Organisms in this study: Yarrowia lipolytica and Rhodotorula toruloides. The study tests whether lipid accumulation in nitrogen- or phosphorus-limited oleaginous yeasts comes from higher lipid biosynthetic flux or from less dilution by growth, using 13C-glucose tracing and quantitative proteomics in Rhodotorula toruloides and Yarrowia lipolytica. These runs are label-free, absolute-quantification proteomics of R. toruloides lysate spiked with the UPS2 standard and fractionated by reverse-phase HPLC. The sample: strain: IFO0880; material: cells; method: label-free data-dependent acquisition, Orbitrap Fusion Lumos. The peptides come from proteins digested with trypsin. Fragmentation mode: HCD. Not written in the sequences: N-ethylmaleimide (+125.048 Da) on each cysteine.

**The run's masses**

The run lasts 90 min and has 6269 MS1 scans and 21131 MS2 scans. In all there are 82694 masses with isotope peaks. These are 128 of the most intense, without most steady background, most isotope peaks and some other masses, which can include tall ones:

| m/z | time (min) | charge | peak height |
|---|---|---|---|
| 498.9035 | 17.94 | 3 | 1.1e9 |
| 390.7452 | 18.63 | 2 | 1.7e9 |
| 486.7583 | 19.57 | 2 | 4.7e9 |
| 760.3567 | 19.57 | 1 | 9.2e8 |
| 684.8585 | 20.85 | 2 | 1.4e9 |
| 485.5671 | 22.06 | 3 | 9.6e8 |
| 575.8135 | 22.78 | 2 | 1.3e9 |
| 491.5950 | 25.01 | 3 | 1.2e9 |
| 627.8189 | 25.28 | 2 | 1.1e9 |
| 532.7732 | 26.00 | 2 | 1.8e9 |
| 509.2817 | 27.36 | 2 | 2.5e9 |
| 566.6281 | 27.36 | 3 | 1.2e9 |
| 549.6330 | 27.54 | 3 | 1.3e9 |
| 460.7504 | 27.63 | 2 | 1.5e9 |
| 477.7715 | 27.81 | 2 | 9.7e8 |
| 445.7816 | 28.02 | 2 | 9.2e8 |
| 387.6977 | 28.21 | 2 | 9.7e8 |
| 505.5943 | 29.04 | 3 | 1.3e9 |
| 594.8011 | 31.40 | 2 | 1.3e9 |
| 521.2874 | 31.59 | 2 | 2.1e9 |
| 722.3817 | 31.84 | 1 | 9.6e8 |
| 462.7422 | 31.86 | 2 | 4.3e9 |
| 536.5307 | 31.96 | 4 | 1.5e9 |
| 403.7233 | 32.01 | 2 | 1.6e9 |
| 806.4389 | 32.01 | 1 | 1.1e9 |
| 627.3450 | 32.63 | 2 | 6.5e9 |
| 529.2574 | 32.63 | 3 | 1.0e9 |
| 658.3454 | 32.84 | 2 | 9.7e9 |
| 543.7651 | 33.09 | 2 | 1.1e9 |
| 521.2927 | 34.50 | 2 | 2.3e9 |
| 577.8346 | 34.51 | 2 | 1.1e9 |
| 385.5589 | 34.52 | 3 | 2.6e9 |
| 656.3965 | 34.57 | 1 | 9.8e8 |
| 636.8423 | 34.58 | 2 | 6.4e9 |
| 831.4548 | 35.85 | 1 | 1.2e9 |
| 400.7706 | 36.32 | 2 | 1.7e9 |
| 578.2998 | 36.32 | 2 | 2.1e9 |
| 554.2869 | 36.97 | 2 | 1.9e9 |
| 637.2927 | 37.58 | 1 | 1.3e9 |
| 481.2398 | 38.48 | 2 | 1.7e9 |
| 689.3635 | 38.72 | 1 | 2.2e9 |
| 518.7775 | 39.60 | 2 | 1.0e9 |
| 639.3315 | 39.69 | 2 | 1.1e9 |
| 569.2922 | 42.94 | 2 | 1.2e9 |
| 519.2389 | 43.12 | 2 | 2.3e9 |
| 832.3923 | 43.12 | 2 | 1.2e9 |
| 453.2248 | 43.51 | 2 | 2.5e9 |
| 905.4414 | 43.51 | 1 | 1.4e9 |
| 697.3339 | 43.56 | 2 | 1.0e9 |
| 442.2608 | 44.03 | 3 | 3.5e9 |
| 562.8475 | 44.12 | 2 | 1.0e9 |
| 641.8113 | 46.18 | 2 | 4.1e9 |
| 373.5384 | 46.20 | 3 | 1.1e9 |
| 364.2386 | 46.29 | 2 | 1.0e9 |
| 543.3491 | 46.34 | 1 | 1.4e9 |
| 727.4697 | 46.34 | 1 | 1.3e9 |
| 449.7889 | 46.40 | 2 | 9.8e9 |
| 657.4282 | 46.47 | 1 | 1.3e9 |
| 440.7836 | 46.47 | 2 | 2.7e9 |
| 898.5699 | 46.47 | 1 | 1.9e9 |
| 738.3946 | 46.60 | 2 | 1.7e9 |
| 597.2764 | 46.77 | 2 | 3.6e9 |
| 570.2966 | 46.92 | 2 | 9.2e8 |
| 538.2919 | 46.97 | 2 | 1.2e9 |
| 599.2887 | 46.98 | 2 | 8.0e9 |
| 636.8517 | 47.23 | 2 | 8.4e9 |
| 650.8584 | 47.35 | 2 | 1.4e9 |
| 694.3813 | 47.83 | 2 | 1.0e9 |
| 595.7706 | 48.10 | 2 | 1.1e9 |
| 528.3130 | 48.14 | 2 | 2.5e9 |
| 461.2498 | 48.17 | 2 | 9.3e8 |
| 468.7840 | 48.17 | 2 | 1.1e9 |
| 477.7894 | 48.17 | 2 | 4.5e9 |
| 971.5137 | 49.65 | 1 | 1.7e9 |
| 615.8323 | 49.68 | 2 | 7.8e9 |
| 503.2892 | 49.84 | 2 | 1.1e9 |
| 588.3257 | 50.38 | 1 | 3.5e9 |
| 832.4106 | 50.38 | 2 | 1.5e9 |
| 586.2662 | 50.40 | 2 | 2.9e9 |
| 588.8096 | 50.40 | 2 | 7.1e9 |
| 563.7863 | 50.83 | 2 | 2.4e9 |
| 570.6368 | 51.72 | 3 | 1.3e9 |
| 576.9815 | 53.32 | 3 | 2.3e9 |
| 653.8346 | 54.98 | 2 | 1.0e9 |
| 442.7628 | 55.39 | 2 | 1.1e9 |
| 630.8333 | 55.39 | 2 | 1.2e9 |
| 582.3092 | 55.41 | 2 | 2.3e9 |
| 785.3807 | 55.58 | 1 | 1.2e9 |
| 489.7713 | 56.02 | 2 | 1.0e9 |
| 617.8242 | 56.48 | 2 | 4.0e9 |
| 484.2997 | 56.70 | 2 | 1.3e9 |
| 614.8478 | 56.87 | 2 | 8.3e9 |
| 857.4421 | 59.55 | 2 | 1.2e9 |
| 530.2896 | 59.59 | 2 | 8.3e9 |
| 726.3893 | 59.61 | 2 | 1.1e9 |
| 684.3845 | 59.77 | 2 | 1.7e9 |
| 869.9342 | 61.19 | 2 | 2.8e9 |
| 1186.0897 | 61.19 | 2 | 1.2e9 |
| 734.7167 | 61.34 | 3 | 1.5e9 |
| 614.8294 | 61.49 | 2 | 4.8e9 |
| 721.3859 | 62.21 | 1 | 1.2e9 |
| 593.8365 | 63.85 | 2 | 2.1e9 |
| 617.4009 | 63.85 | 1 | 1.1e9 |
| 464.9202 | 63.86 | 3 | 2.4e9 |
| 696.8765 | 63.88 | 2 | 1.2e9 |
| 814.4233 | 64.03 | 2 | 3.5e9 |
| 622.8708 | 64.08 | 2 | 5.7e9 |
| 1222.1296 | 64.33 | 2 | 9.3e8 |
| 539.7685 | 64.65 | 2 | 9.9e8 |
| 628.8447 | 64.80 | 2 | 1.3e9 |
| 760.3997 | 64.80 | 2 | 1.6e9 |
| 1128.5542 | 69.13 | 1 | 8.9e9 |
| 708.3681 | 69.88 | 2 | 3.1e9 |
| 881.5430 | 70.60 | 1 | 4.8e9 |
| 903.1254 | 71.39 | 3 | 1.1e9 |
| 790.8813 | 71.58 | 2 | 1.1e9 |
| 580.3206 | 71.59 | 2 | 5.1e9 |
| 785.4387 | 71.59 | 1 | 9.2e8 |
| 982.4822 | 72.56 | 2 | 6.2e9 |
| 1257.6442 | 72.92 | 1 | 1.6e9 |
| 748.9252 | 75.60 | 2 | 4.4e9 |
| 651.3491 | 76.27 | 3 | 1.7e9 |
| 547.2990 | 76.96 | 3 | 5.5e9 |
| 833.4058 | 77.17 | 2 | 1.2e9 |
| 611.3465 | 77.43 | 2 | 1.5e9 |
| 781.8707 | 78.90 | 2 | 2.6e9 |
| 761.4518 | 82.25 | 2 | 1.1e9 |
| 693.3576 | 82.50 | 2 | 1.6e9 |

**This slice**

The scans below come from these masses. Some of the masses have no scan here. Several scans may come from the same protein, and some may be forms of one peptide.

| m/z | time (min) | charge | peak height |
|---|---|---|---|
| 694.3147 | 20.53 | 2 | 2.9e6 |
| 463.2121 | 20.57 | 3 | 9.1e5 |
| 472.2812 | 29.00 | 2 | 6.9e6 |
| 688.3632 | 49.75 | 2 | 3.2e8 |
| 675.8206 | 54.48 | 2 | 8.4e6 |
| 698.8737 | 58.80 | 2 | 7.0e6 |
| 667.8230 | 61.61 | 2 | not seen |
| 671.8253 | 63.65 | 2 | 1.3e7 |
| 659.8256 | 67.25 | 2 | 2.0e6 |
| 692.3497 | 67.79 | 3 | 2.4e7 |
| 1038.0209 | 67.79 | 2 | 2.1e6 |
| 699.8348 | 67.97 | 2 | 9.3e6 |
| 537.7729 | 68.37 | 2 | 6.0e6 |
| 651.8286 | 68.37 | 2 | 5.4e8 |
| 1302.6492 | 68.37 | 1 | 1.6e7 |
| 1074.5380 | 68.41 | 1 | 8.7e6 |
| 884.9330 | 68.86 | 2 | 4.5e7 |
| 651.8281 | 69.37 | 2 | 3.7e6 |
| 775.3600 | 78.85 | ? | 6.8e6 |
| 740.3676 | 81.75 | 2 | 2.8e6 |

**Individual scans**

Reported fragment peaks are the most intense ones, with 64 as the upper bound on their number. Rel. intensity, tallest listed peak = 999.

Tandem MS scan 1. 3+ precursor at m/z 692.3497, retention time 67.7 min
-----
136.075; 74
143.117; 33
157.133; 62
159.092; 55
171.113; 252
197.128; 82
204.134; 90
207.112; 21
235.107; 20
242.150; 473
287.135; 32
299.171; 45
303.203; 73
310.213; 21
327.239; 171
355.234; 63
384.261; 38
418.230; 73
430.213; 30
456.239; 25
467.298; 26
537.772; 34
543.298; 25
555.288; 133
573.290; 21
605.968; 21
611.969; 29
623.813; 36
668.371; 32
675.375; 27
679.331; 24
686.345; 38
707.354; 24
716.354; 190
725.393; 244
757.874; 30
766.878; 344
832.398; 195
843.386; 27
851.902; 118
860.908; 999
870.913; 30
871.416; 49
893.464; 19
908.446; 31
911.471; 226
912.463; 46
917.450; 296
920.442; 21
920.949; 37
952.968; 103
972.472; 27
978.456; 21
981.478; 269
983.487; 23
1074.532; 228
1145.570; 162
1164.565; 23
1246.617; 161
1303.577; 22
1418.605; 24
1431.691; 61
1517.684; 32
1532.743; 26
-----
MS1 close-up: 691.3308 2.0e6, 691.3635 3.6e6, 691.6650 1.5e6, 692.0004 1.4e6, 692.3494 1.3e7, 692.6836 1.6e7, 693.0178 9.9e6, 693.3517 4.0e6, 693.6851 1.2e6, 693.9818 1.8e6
What it could be:
1. LGALGMTGQTAYWGIHDVGK [99%]
Protein: Enoyl reductase (ER) domain-containing protein (AAT19DRAFT_12971, A0A2T0AD63)
Fragment matches:
m/z 136.075: immonium Y
m/z 143.117: a2
m/z 159.092: immonium W
m/z 171.113: b2
m/z 204.134: y2
m/z 207.112: int(AY-CO)
m/z 235.107: int(AY)
m/z 242.150: b3
m/z 287.135: int(TGQ)
m/z 299.171: int(GALG)
m/z 303.203: y3
m/z 327.239: a4
m/z 355.234: b4
m/z 418.230: y4
m/z 456.239: y8 2+
m/z 537.772: y9 2+
m/z 543.298: b6
m/z 555.288: y5
m/z 573.290: y10 2+
m/z 611.969: y17 3+
m/z 623.813: y11 2+
m/z 668.371: y6
m/z 679.331: y12-NH3 2+
m/z 686.345: precursor-H2O 3+
m/z 707.354: y13-H2O 2+
m/z 716.354: y13 2+
m/z 725.393: y7
m/z 757.874: y14-H2O 2+
m/z 766.878: y14 2+
m/z 832.398: y15 2+
m/z 851.902: y16-H2O 2+
m/z 860.908: y16 2+
m/z 893.464: y8-H2O
m/z 908.446: y17-H2O 2+
m/z 911.471: y8
m/z 912.463: b10-H2O
m/z 917.450: y17 2+
m/z 952.968: y18 2+
m/z 972.472: y19-H2O 2+
m/z 981.478: y19 2+
m/z 1074.532: y9
m/z 1145.570: y10
m/z 1164.565: b12
m/z 1246.617: y11
m/z 1431.691: y13
m/z 1532.743: y14

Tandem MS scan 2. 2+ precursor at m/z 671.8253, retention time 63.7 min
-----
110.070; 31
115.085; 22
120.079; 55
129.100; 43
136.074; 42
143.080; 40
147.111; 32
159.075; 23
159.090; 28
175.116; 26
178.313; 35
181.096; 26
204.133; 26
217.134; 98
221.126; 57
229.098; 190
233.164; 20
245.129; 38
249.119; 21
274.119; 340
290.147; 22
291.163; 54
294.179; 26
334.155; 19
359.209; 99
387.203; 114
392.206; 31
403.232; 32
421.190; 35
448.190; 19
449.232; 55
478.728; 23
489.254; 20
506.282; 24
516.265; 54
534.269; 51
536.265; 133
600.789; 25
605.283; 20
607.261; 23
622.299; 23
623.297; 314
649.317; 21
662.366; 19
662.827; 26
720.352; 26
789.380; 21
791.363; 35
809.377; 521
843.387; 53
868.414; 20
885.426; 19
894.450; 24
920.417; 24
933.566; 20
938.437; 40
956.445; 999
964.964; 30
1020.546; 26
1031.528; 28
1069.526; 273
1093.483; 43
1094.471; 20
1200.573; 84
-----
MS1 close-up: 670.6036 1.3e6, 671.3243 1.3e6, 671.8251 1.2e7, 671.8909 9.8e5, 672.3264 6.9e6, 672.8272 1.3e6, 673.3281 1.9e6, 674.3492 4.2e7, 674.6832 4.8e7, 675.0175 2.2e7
What it could be:
1. AAMIFWSSGTSGK [99%]
Protein: RHTO0S04e00848g1_1 (RHTO0S_04e00848g, A0A061ANA7)
Fragment matches:
m/z 115.085: a2
m/z 120.079: immonium F
m/z 129.100: y1-H2O
m/z 143.080: b2
m/z 147.111: y1
m/z 159.075: int(GT)
m/z 159.090: immonium W
m/z 204.133: y2
m/z 217.134: int(MI-CO)
m/z 245.129: int(MI)
m/z 274.119: b3
m/z 291.163: y3
m/z 334.155: int(FW)
m/z 359.209: a4
m/z 387.203: b4
m/z 449.232: y5
m/z 478.728: y9 2+
m/z 516.265: b5-H2O
m/z 534.269: b5
m/z 536.265: y6
m/z 600.789: y11 2+
m/z 605.283: y7-H2O
m/z 623.297: y7
m/z 662.827: precursor-H2O 2+
m/z 720.352: b6
m/z 789.380: b7-H2O
m/z 791.363: y8-H2O
m/z 809.377: y8
m/z 938.437: y9-H2O
m/z 956.445: y9
m/z 1069.526: y10
m/z 1200.573: y11

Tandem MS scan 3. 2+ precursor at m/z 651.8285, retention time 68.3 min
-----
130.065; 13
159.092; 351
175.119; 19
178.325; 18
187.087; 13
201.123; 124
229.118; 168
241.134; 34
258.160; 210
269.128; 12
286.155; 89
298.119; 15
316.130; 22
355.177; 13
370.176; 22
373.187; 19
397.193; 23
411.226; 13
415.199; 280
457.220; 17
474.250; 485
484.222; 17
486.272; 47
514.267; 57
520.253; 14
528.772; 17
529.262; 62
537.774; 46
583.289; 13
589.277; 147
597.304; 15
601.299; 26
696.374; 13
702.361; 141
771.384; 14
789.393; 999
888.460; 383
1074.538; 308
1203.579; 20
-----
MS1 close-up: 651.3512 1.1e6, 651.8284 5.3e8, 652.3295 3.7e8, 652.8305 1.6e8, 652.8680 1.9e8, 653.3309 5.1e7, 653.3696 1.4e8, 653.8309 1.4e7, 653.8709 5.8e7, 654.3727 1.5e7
What it could be:
1. VEWVSIDPAMR [99%]
Protein: Enoyl reductase (ER) domain-containing protein (AAT19DRAFT_12971, A0A2T0AD63)
Fragment matches:
m/z 159.092: immonium W
m/z 175.119: y1
m/z 201.123: a2
m/z 229.118: b2
m/z 258.160: int(WV-CO)
m/z 286.155: int(WV)
m/z 298.119: int(EW-H2O)
m/z 316.130: int(EW)
m/z 355.177: int(WVS-H2O)
m/z 373.187: int(WVS)
m/z 415.199: b3
m/z 457.220: y4-NH3
m/z 474.250: y4
m/z 486.272: a4
m/z 514.267: b4
m/z 528.772: y9-H2O 2+
m/z 529.262: y9-NH3 2+
m/z 537.774: y9 2+
m/z 583.289: b5-H2O
m/z 589.277: y5
m/z 601.299: b5
m/z 696.374: b6-H2O
m/z 702.361: y6
m/z 771.384: y7-H2O
m/z 789.393: y7
m/z 888.460: y8
m/z 1074.538: y9
m/z 1203.579: y10

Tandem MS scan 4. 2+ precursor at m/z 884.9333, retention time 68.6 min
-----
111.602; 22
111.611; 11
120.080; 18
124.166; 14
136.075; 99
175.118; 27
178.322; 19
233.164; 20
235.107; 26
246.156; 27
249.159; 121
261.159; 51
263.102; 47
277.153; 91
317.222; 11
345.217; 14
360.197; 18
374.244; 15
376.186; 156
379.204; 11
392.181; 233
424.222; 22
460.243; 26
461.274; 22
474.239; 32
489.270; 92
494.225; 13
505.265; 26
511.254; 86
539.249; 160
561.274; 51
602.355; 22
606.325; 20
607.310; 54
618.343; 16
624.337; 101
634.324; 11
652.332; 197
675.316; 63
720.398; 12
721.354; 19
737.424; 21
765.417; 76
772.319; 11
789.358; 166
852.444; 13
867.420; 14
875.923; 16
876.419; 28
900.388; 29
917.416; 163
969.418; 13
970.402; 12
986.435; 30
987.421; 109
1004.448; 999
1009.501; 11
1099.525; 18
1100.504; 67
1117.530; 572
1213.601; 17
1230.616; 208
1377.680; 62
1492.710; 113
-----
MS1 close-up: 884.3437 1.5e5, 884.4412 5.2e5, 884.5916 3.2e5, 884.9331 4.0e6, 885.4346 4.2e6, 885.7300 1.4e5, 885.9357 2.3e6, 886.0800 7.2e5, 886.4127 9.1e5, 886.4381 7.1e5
What it could be:
1. YLDFLISQNNSNNAR [99%]
Protein: mRNA 3'-end-processing protein RNA14 (FGENESH: predicted gene_1.89, A0A0K3C5W3)
Fragment matches:
m/z 120.080: immonium F
m/z 136.075: immonium Y
m/z 175.118: y1
m/z 233.164: int(FL-CO)
m/z 235.107: int(DF-CO)
m/z 246.156: y2
m/z 249.159: a2
m/z 261.159: int(FL)
m/z 263.102: int(DF)
m/z 277.153: b2
m/z 360.197: y3
m/z 374.244: int(FLI)
m/z 376.186: int(LDF)
m/z 392.181: b3
m/z 461.274: int(FLIS)
m/z 474.239: y4
m/z 489.270: int(LDFL)
m/z 511.254: a4
m/z 539.249: b4
m/z 561.274: y5
m/z 624.337: a5
m/z 634.324: b5-H2O
m/z 652.332: b5
m/z 675.316: y6
m/z 737.424: a6
m/z 765.417: b6
m/z 789.358: y7
m/z 852.444: b7
m/z 875.923: precursor-H2O 2+
m/z 876.419: precursor-NH3 2+
m/z 900.388: y8-NH3
m/z 917.416: y8
m/z 986.435: y9-H2O
m/z 987.421: y9-NH3
m/z 1004.448: y9
m/z 1099.525: y10-H2O
m/z 1100.504: y10-NH3
m/z 1117.530: y10
m/z 1230.616: y11
m/z 1377.680: y12
m/z 1492.710: y13

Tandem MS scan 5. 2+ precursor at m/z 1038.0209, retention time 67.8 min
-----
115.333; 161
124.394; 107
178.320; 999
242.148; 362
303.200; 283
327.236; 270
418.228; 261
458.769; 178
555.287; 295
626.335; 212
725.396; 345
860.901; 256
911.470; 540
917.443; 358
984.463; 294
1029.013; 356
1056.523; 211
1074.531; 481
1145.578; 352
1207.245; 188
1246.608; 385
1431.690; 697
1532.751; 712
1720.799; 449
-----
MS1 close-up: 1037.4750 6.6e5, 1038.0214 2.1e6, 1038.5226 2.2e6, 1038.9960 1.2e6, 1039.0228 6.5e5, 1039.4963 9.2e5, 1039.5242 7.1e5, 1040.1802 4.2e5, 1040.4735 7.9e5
Same neutral mass as scan 1, in a different charge state and at about the same time. Recurring here: that scan's y8, y9, y10, y11, y13, y14, y16 2+ and y17 2+.
What it could be:
1. LGALGMTGQTAYWGIHDVGK [99%]
Protein: Enoyl reductase (ER) domain-containing protein (AAT19DRAFT_12971, A0A2T0AD63)
Fragment matches:
m/z 242.148: b3
m/z 303.200: y3
m/z 418.228: y4
m/z 555.287: y5
m/z 626.335: b7-H2O
m/z 725.396: y7
m/z 860.901: y16 2+
m/z 911.470: y8
m/z 917.443: y17 2+
m/z 984.463: b11-NH3
m/z 1029.013: precursor-H2O 2+
m/z 1056.523: y9-H2O
m/z 1074.531: y9
m/z 1145.578: y10
m/z 1246.608: y11
m/z 1431.690: y13
m/z 1532.751: y14
m/z 1720.799: y16

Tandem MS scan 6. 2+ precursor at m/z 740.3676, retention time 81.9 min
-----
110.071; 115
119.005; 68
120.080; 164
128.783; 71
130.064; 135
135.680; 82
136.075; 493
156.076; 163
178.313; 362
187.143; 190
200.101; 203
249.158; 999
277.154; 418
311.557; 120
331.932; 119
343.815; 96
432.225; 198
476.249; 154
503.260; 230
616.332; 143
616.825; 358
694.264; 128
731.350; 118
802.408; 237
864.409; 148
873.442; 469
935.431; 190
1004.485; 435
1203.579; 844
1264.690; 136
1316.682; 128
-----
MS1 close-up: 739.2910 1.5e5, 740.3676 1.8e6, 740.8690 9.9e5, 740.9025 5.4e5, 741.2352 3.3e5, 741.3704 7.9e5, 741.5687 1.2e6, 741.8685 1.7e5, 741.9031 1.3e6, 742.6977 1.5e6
What it could be:
1. YIAQMADALAYLH [99%]
Protein: Aurora kinase (FGENESH: predicted gene_11.127, A0A0K3CMU6)
Fragment matches:
m/z 110.071: immonium H
m/z 136.075: immonium Y
m/z 156.076: y1
m/z 200.101: int(AQ)
m/z 249.158: a2
m/z 277.154: b2
m/z 432.225: y3
m/z 476.249: b4
m/z 503.260: y4
m/z 802.408: y7
m/z 873.442: y8
m/z 1004.485: y9
m/z 1203.579: y11

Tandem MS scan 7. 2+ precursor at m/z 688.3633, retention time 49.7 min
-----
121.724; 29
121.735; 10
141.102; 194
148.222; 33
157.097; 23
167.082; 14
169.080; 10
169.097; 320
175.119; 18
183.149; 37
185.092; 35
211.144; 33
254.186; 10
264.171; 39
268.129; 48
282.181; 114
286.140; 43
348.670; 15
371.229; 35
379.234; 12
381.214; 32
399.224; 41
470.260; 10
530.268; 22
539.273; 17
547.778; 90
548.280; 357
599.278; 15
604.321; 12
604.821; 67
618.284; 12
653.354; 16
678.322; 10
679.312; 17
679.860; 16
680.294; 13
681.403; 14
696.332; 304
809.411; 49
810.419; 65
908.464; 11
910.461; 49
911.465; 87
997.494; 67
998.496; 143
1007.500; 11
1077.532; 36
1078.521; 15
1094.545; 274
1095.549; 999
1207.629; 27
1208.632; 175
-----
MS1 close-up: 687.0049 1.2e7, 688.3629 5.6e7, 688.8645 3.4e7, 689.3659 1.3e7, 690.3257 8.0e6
What it could be:
1. APLPSTLPSSYSR [99%]
Protein: Enoyl reductase (ER) domain-containing protein (AAT19DRAFT_12971, A0A2T0AD63)
Fragment matches:
m/z 141.102: a2
m/z 157.097: int(PS-CO)
m/z 167.082: int(PS-H2O)
m/z 169.097: b2
m/z 175.119: y1
m/z 183.149: int(PL-CO)
m/z 185.092: int(PS)
m/z 211.144: int(PL)
m/z 254.186: a3
m/z 264.171: b3-H2O
m/z 268.129: int(PST-H2O)
m/z 282.181: b3
m/z 286.140: int(PST)
m/z 348.670: y6 2+
m/z 379.234: b4
m/z 399.224: int(LPST)
m/z 547.778: y10 2+
m/z 599.278: y5
m/z 604.321: y11 2+
m/z 678.322: y6-H2O
m/z 696.332: y6
m/z 809.411: y7
m/z 910.461: y8
m/z 997.494: y9
m/z 1094.545: y10
m/z 1207.629: y11

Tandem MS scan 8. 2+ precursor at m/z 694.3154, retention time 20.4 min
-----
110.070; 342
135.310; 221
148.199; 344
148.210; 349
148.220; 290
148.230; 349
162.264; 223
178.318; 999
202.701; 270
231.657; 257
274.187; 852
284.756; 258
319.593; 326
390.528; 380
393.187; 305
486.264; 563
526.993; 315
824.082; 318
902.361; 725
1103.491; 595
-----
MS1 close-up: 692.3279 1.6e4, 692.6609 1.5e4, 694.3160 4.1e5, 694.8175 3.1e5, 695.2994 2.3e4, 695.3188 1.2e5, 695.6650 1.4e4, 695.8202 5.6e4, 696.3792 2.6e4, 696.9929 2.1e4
What it could be:
1. HFEQASSDPDVR [90%]
Protein: ClpP/crotonase-like domain-containing protein (AAT19DRAFT_11907, A0A2T0AEQ3)
Fragment matches:
m/z 110.070: immonium H
m/z 274.187: y2
m/z 486.264: y4
m/z 902.361: b8
m/z 1103.491: y10

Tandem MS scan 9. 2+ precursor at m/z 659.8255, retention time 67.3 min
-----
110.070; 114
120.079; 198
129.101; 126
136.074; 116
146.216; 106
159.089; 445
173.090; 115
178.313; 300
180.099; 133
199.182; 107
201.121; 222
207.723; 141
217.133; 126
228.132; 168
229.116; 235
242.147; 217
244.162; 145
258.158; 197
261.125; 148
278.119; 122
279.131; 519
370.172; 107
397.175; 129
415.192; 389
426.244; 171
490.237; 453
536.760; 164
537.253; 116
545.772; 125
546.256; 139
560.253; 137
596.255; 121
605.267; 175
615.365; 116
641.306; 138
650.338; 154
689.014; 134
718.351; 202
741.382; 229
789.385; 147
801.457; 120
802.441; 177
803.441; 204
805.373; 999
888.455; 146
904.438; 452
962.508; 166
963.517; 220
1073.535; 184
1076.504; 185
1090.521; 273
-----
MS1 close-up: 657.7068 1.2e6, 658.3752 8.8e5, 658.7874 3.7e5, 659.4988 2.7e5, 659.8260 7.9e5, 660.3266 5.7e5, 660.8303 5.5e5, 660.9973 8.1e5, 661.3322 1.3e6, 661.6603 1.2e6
Compared with scan 3, this peptide measures about 15.99 Da heavier. Shared peaks include scan 3's b2 and b3. Shifted by that mass: that scan's y4 to 490.237, y5 to 605.267, y6 to 718.351, y7 to 805.373, y8 to 904.438.
What it could be:
1. VEWVSIDPAM(ox)R [99%]
Protein: Enoyl reductase (ER) domain-containing protein (AAT19DRAFT_12971, A0A2T0AD63)
Fragment matches:
m/z 159.089: immonium W
m/z 201.121: a2
m/z 229.116: b2
m/z 397.175: b3-H2O
m/z 415.192: b3
m/z 426.244: y4-CH4SO
m/z 490.237: y4
m/z 536.760: y9-H2O 2+
m/z 537.253: y9-NH3 2+
m/z 545.772: y9 2+
m/z 605.267: y5
m/z 718.351: y6
m/z 741.382: y7-CH4SO
m/z 805.373: y7
m/z 904.438: y8
m/z 1090.521: y9

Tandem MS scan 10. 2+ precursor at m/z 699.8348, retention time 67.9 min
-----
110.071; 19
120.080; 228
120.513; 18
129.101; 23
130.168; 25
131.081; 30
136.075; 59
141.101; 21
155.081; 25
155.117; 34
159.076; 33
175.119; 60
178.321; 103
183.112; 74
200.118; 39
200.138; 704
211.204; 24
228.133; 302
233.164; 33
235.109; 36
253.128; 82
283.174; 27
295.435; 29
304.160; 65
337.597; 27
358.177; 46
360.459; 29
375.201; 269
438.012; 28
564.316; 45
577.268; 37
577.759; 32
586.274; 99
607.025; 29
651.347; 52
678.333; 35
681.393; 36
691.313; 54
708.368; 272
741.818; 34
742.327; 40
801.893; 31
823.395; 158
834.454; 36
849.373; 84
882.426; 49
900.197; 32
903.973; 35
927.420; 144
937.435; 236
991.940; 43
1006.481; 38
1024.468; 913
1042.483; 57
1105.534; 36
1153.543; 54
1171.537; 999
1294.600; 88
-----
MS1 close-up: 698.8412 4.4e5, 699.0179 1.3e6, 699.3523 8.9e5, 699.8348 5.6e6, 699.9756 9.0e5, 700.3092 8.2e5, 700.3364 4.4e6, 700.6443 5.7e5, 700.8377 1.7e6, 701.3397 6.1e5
What it could be:
1. NLFSNDGSFLER [99%]
Protein: Uncharacterized protein (FGENESH: predicted gene_3.542, A0A0K3CCE7)
Fragment matches:
m/z 120.080: immonium F
m/z 175.119: y1
m/z 200.138: a2
m/z 228.133: b2
m/z 235.109: int(FS)
m/z 304.160: y2
m/z 358.177: b3-NH3
m/z 375.201: b3
m/z 564.316: y4
m/z 577.268: y10-H2O 2+
m/z 577.759: y10-NH3 2+
m/z 586.274: y10 2+
m/z 651.347: y5
m/z 691.313: b6
m/z 708.368: y6
m/z 823.395: y7
m/z 937.435: y8
m/z 1024.468: y9
m/z 1153.543: y10-H2O
m/z 1171.537: y10

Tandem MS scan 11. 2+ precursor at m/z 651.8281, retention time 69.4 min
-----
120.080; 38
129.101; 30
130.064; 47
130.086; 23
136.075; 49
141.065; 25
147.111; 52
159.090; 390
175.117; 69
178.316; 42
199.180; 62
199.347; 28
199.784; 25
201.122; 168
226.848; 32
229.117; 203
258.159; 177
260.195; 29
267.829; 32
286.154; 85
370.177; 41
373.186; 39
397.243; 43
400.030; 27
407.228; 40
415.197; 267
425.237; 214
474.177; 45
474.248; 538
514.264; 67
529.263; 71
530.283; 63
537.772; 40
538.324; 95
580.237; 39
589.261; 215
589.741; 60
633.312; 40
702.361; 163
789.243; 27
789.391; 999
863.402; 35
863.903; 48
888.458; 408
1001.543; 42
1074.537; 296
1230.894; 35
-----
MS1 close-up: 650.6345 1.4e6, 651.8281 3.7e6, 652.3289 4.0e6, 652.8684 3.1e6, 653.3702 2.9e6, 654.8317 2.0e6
Same precursor as scan 3. Shared peaks include scan 3's b4, y1, y4, y6, y7, y8, y9 and y9 2+.
What it could be:
1. VEWVSIDPAMR [99%]
Protein: Enoyl reductase (ER) domain-containing protein (AAT19DRAFT_12971, A0A2T0AD63)
Fragment matches:
m/z 159.090: immonium W
m/z 175.117: y1
m/z 201.122: a2
m/z 229.117: b2
m/z 258.159: int(WV-CO)
m/z 286.154: int(WV)
m/z 373.186: int(WVS)
m/z 415.197: b3
m/z 474.248: y4
m/z 514.264: b4
m/z 529.263: y9-NH3 2+
m/z 537.772: y9 2+
m/z 702.361: y6
m/z 789.391: y7
m/z 888.458: y8
m/z 1074.537: y9

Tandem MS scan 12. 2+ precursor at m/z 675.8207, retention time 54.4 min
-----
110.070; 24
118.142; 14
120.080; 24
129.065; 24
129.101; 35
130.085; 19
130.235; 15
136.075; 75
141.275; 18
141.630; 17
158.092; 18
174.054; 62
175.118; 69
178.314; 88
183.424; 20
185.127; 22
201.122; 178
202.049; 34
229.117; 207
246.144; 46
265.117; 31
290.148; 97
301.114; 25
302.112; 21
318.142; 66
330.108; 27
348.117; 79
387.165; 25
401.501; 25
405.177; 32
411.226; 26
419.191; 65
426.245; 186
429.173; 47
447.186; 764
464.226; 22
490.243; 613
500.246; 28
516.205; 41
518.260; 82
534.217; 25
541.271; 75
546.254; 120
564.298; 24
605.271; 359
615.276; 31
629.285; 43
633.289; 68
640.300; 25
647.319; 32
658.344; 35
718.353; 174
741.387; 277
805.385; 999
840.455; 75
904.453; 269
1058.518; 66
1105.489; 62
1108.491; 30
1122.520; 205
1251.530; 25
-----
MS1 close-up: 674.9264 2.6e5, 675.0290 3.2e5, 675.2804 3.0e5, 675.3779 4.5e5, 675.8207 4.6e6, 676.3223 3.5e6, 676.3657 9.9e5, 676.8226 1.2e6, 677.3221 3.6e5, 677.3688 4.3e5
Compared with scan 9, this peptide measures about 31.99 Da heavier. Shared peaks include that scan's b2, y4, y5, y6, y7 and y8. Moved by the same mass: scan 9's b3 to 447.186, y9 to 1122.520.
What it could be:
1. VEW(diox)VSIDPAM(ox)R [85%]
Protein: Enoyl reductase (ER) domain-containing protein (AAT19DRAFT_12971, A0A2T0AD63)
Fragment matches:
m/z 158.092: y1-NH3
m/z 175.118: y1
m/z 201.122: a2
m/z 229.117: b2
m/z 290.148: int(W(diox)V-CO)
m/z 318.142: int(W(diox)V)
m/z 330.108: int(EW(diox)-H2O)
m/z 348.117: int(EW(diox))
m/z 387.165: int(W(diox)VS-H2O)
m/z 405.177: int(W(diox)VS)
m/z 419.191: a3
m/z 426.245: y4-CH4SO
m/z 429.173: b3-H2O
m/z 447.186: b3
m/z 490.243: y4
m/z 518.260: a4
m/z 534.217: int(EW(diox)VS)
m/z 541.271: y5-CH4SO
m/z 546.254: b4
m/z 605.271: y5
m/z 615.276: b5-H2O
m/z 633.289: b5
m/z 718.353: y6
m/z 741.387: y7-CH4SO
m/z 805.385: y7
m/z 840.455: y8-CH4SO
m/z 904.453: y8
m/z 1058.518: y9-CH4SO
m/z 1105.489: y9-NH3
m/z 1122.520: y9

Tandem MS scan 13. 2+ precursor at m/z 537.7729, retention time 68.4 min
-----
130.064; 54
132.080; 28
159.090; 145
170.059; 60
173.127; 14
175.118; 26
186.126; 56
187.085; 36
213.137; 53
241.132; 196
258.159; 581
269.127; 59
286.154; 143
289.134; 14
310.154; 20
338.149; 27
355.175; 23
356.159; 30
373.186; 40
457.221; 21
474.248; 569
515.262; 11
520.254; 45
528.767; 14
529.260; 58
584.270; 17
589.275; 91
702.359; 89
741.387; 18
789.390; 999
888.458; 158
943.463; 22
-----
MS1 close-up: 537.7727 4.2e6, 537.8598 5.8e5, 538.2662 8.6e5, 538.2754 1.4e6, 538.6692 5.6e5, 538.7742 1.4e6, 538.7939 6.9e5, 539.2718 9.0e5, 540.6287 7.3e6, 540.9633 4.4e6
Relative to scan 11, the neutral mass is about 228.11 Da lighter. The peaks in common include scan 11's y1, y4, y6, y7 and y8. Moved by the same mass: scan 11's b4 to 286.154 (b2 here).
What it could be:
1. WVSIDPAMR [99%]
Protein: Enoyl reductase (ER) domain-containing protein (AAT19DRAFT_12971, A0A2T0AD63)
Fragment matches:
m/z 159.090: immonium W
m/z 175.118: y1
m/z 258.159: a2
m/z 286.154: b2
m/z 289.134: y2-NH3
m/z 355.175: b3-H2O
m/z 373.186: b3
m/z 457.221: y4-NH3
m/z 474.248: y4
m/z 528.767: precursor-H2O 2+
m/z 529.260: precursor-NH3 2+
m/z 589.275: y5
m/z 702.359: y6
m/z 789.390: y7
m/z 888.458: y8

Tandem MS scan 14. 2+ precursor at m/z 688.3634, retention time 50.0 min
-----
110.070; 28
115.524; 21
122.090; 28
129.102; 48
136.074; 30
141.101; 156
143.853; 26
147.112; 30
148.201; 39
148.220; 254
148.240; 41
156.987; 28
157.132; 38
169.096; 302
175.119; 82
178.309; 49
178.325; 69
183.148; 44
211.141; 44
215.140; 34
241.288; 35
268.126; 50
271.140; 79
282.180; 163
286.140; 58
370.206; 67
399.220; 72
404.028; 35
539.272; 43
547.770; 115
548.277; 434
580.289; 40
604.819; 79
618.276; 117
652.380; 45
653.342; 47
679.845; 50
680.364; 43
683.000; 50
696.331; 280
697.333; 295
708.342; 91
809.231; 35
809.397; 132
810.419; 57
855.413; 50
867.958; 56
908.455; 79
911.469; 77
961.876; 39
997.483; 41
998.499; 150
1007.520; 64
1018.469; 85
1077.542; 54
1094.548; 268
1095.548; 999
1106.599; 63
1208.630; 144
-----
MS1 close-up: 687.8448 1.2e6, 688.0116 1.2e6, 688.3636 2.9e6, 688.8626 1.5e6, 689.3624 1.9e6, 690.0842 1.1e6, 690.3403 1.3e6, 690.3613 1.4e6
The same precursor as scan 7 and at about the same time. The peaks in common include that scan's b2, b3, y1, y6, y9, y10 and y10 2+.
What it could be:
1. APLPSTLPSSYSR [90%]
Protein: Enoyl reductase (ER) domain-containing protein (AAT19DRAFT_12971, A0A2T0AD63)
Fragment matches:
m/z 136.074: immonium Y
m/z 141.101: a2
m/z 169.096: b2
m/z 175.119: y1
m/z 268.126: int(PST-H2O)
m/z 282.180: b3
m/z 286.140: int(PST)
m/z 399.220: int(LPST)
m/z 539.272: y10-NH3 2+
m/z 547.770: y10 2+
m/z 679.845: precursor-NH3 2+
m/z 696.331: y6
m/z 997.483: y9
m/z 1077.542: y10-NH3
m/z 1094.548: y10

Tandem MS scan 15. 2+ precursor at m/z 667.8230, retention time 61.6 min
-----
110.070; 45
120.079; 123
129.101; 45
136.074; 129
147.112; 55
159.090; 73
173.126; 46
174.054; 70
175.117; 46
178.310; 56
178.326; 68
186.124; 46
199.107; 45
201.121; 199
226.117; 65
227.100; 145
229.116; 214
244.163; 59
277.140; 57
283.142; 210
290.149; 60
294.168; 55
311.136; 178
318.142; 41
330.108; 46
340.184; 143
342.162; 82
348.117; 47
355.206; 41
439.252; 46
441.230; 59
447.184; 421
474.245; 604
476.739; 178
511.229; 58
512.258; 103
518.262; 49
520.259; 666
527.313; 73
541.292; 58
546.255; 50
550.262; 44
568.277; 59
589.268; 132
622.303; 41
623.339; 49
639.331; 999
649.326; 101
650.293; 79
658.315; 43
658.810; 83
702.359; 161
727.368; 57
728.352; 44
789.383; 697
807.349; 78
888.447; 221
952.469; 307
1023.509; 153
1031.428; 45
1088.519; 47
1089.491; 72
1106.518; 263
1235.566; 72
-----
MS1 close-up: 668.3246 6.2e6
Compared with scan 12, this peptide measures about 16.00 Da lighter. The peaks in common include that scan's b2, b3, b4 and y1. Shifted by that mass: that scan's y4 to 474.245, y5 to 589.268, y6 to 702.359, y7 to 789.383, y8 to 888.447.
What it could be:
1. VEW(diox)VSIDPAMR [90%]
Protein: Enoyl reductase (ER) domain-containing protein (AAT19DRAFT_12971, A0A2T0AD63)
Fragment matches:
m/z 159.090: immonium W
m/z 175.117: y1
m/z 201.121: a2
m/z 229.116: b2
m/z 447.184: b3
m/z 474.245: y4
m/z 546.255: b4
m/z 589.268: y5
m/z 658.810: precursor-H2O 2+
m/z 702.359: y6
m/z 728.352: b6-H2O
m/z 789.383: y7
m/z 888.447: y8
m/z 1088.519: y9-H2O
m/z 1089.491: y9-NH3
m/z 1106.518: y9
m/z 1235.566: y10

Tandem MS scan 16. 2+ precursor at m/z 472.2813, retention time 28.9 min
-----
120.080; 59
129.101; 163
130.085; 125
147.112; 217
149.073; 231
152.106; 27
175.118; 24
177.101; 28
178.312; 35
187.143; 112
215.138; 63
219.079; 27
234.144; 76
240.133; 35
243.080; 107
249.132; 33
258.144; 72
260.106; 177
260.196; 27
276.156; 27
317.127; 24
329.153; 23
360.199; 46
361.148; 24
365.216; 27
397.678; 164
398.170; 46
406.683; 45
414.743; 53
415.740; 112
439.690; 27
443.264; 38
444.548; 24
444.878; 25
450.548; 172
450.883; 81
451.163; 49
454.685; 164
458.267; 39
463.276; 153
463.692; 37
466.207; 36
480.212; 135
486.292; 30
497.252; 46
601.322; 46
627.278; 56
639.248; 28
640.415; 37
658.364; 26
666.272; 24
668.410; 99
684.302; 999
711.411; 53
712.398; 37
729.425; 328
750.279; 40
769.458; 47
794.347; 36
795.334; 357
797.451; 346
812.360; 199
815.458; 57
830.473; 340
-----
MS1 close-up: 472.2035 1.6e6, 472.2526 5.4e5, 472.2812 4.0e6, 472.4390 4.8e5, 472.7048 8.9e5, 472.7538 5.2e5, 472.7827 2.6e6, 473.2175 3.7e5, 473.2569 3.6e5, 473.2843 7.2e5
What it could be:
1. LTSRPLEK [95%]
Protein: Mitogen-activated protein kinase (AAT19DRAFT_10580, A0A061BG05)
Fragment matches:
m/z 129.101: y1-H2O
m/z 130.085: y1-NH3
m/z 147.112: y1
m/z 187.143: a2
m/z 215.138: b2
m/z 258.144: y2-H2O
m/z 276.156: y2
m/z 365.216: y6 2+
m/z 415.740: y7 2+
m/z 458.267: b4
m/z 463.276: precursor-H2O 2+
m/z 486.292: y4
m/z 640.415: a6
m/z 668.410: b6
m/z 711.411: y6-H2O
m/z 712.398: y6-NH3
m/z 729.425: y6
m/z 769.458: a7
m/z 797.451: b7
m/z 830.473: y7

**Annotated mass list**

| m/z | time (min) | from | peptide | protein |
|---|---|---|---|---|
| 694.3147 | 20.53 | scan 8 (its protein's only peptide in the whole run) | HFEQASSDPDVR | ClpP/crotonase-like domain-containing protein (A0A2T0AEQ3) (rests on one peptide) |
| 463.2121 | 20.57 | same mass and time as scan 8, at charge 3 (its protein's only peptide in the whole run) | HFEQASSDPDVR | ClpP/crotonase-like domain-containing protein (A0A2T0AEQ3) (rests on one peptide) |
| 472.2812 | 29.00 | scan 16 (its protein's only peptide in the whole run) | LTSRPLEK | Mitogen-activated protein kinase (A0A061BG05) (rests on one peptide) |
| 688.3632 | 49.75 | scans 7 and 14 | APLPSTLPSSYSR | Enoyl reductase (ER) domain-containing protein (A0A2T0AD63) |
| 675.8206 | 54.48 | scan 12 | VEW(diox)VSIDPAM(ox)R | Enoyl reductase (ER) domain-containing protein (A0A2T0AD63) |
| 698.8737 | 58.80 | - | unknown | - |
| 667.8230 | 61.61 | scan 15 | VEW(diox)VSIDPAMR | Enoyl reductase (ER) domain-containing protein (A0A2T0AD63) |
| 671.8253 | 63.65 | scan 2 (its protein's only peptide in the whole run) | AAMIFWSSGTSGK | RHTO0S04e00848g1_1 (A0A061ANA7) (rests on one peptide) |
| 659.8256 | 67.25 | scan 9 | VEWVSIDPAM(ox)R | Enoyl reductase (ER) domain-containing protein (A0A2T0AD63) |
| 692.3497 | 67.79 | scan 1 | LGALGMTGQTAYWGIHDVGK | Enoyl reductase (ER) domain-containing protein (A0A2T0AD63) |
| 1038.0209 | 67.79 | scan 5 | LGALGMTGQTAYWGIHDVGK | Enoyl reductase (ER) domain-containing protein (A0A2T0AD63) |
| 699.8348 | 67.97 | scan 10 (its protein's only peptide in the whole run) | NLFSNDGSFLER | Uncharacterized protein (A0A0K3CCE7) (rests on one peptide) |
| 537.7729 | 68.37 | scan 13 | WVSIDPAMR | Enoyl reductase (ER) domain-containing protein (A0A2T0AD63) |
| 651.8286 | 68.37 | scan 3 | VEWVSIDPAMR | Enoyl reductase (ER) domain-containing protein (A0A2T0AD63) |
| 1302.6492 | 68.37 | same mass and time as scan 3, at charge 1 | VEWVSIDPAMR | Enoyl reductase (ER) domain-containing protein (A0A2T0AD63) |
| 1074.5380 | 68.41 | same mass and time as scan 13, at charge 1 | WVSIDPAMR | Enoyl reductase (ER) domain-containing protein (A0A2T0AD63) |
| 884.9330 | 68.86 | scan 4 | YLDFLISQNNSNNAR | mRNA 3'-end-processing protein RNA14 (A0A0K3C5W3) |
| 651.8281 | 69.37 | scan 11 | VEWVSIDPAMR | Enoyl reductase (ER) domain-containing protein (A0A2T0AD63) |
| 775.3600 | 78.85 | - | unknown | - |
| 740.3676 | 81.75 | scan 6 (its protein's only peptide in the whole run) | YIAQMADALAYLH | Aurora kinase (A0A0K3CMU6) (rests on one peptide) |

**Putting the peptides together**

- Scans 1, 3, 5, 7, 9, 11, 12, 13, 14 and 15: 4 peptides of Enoyl reductase (ER) domain-containing protein (AAT19DRAFT_12971, A0A2T0AD63). These scans cover residues 74-86, 130-140 and 229-248 of its 442 residues.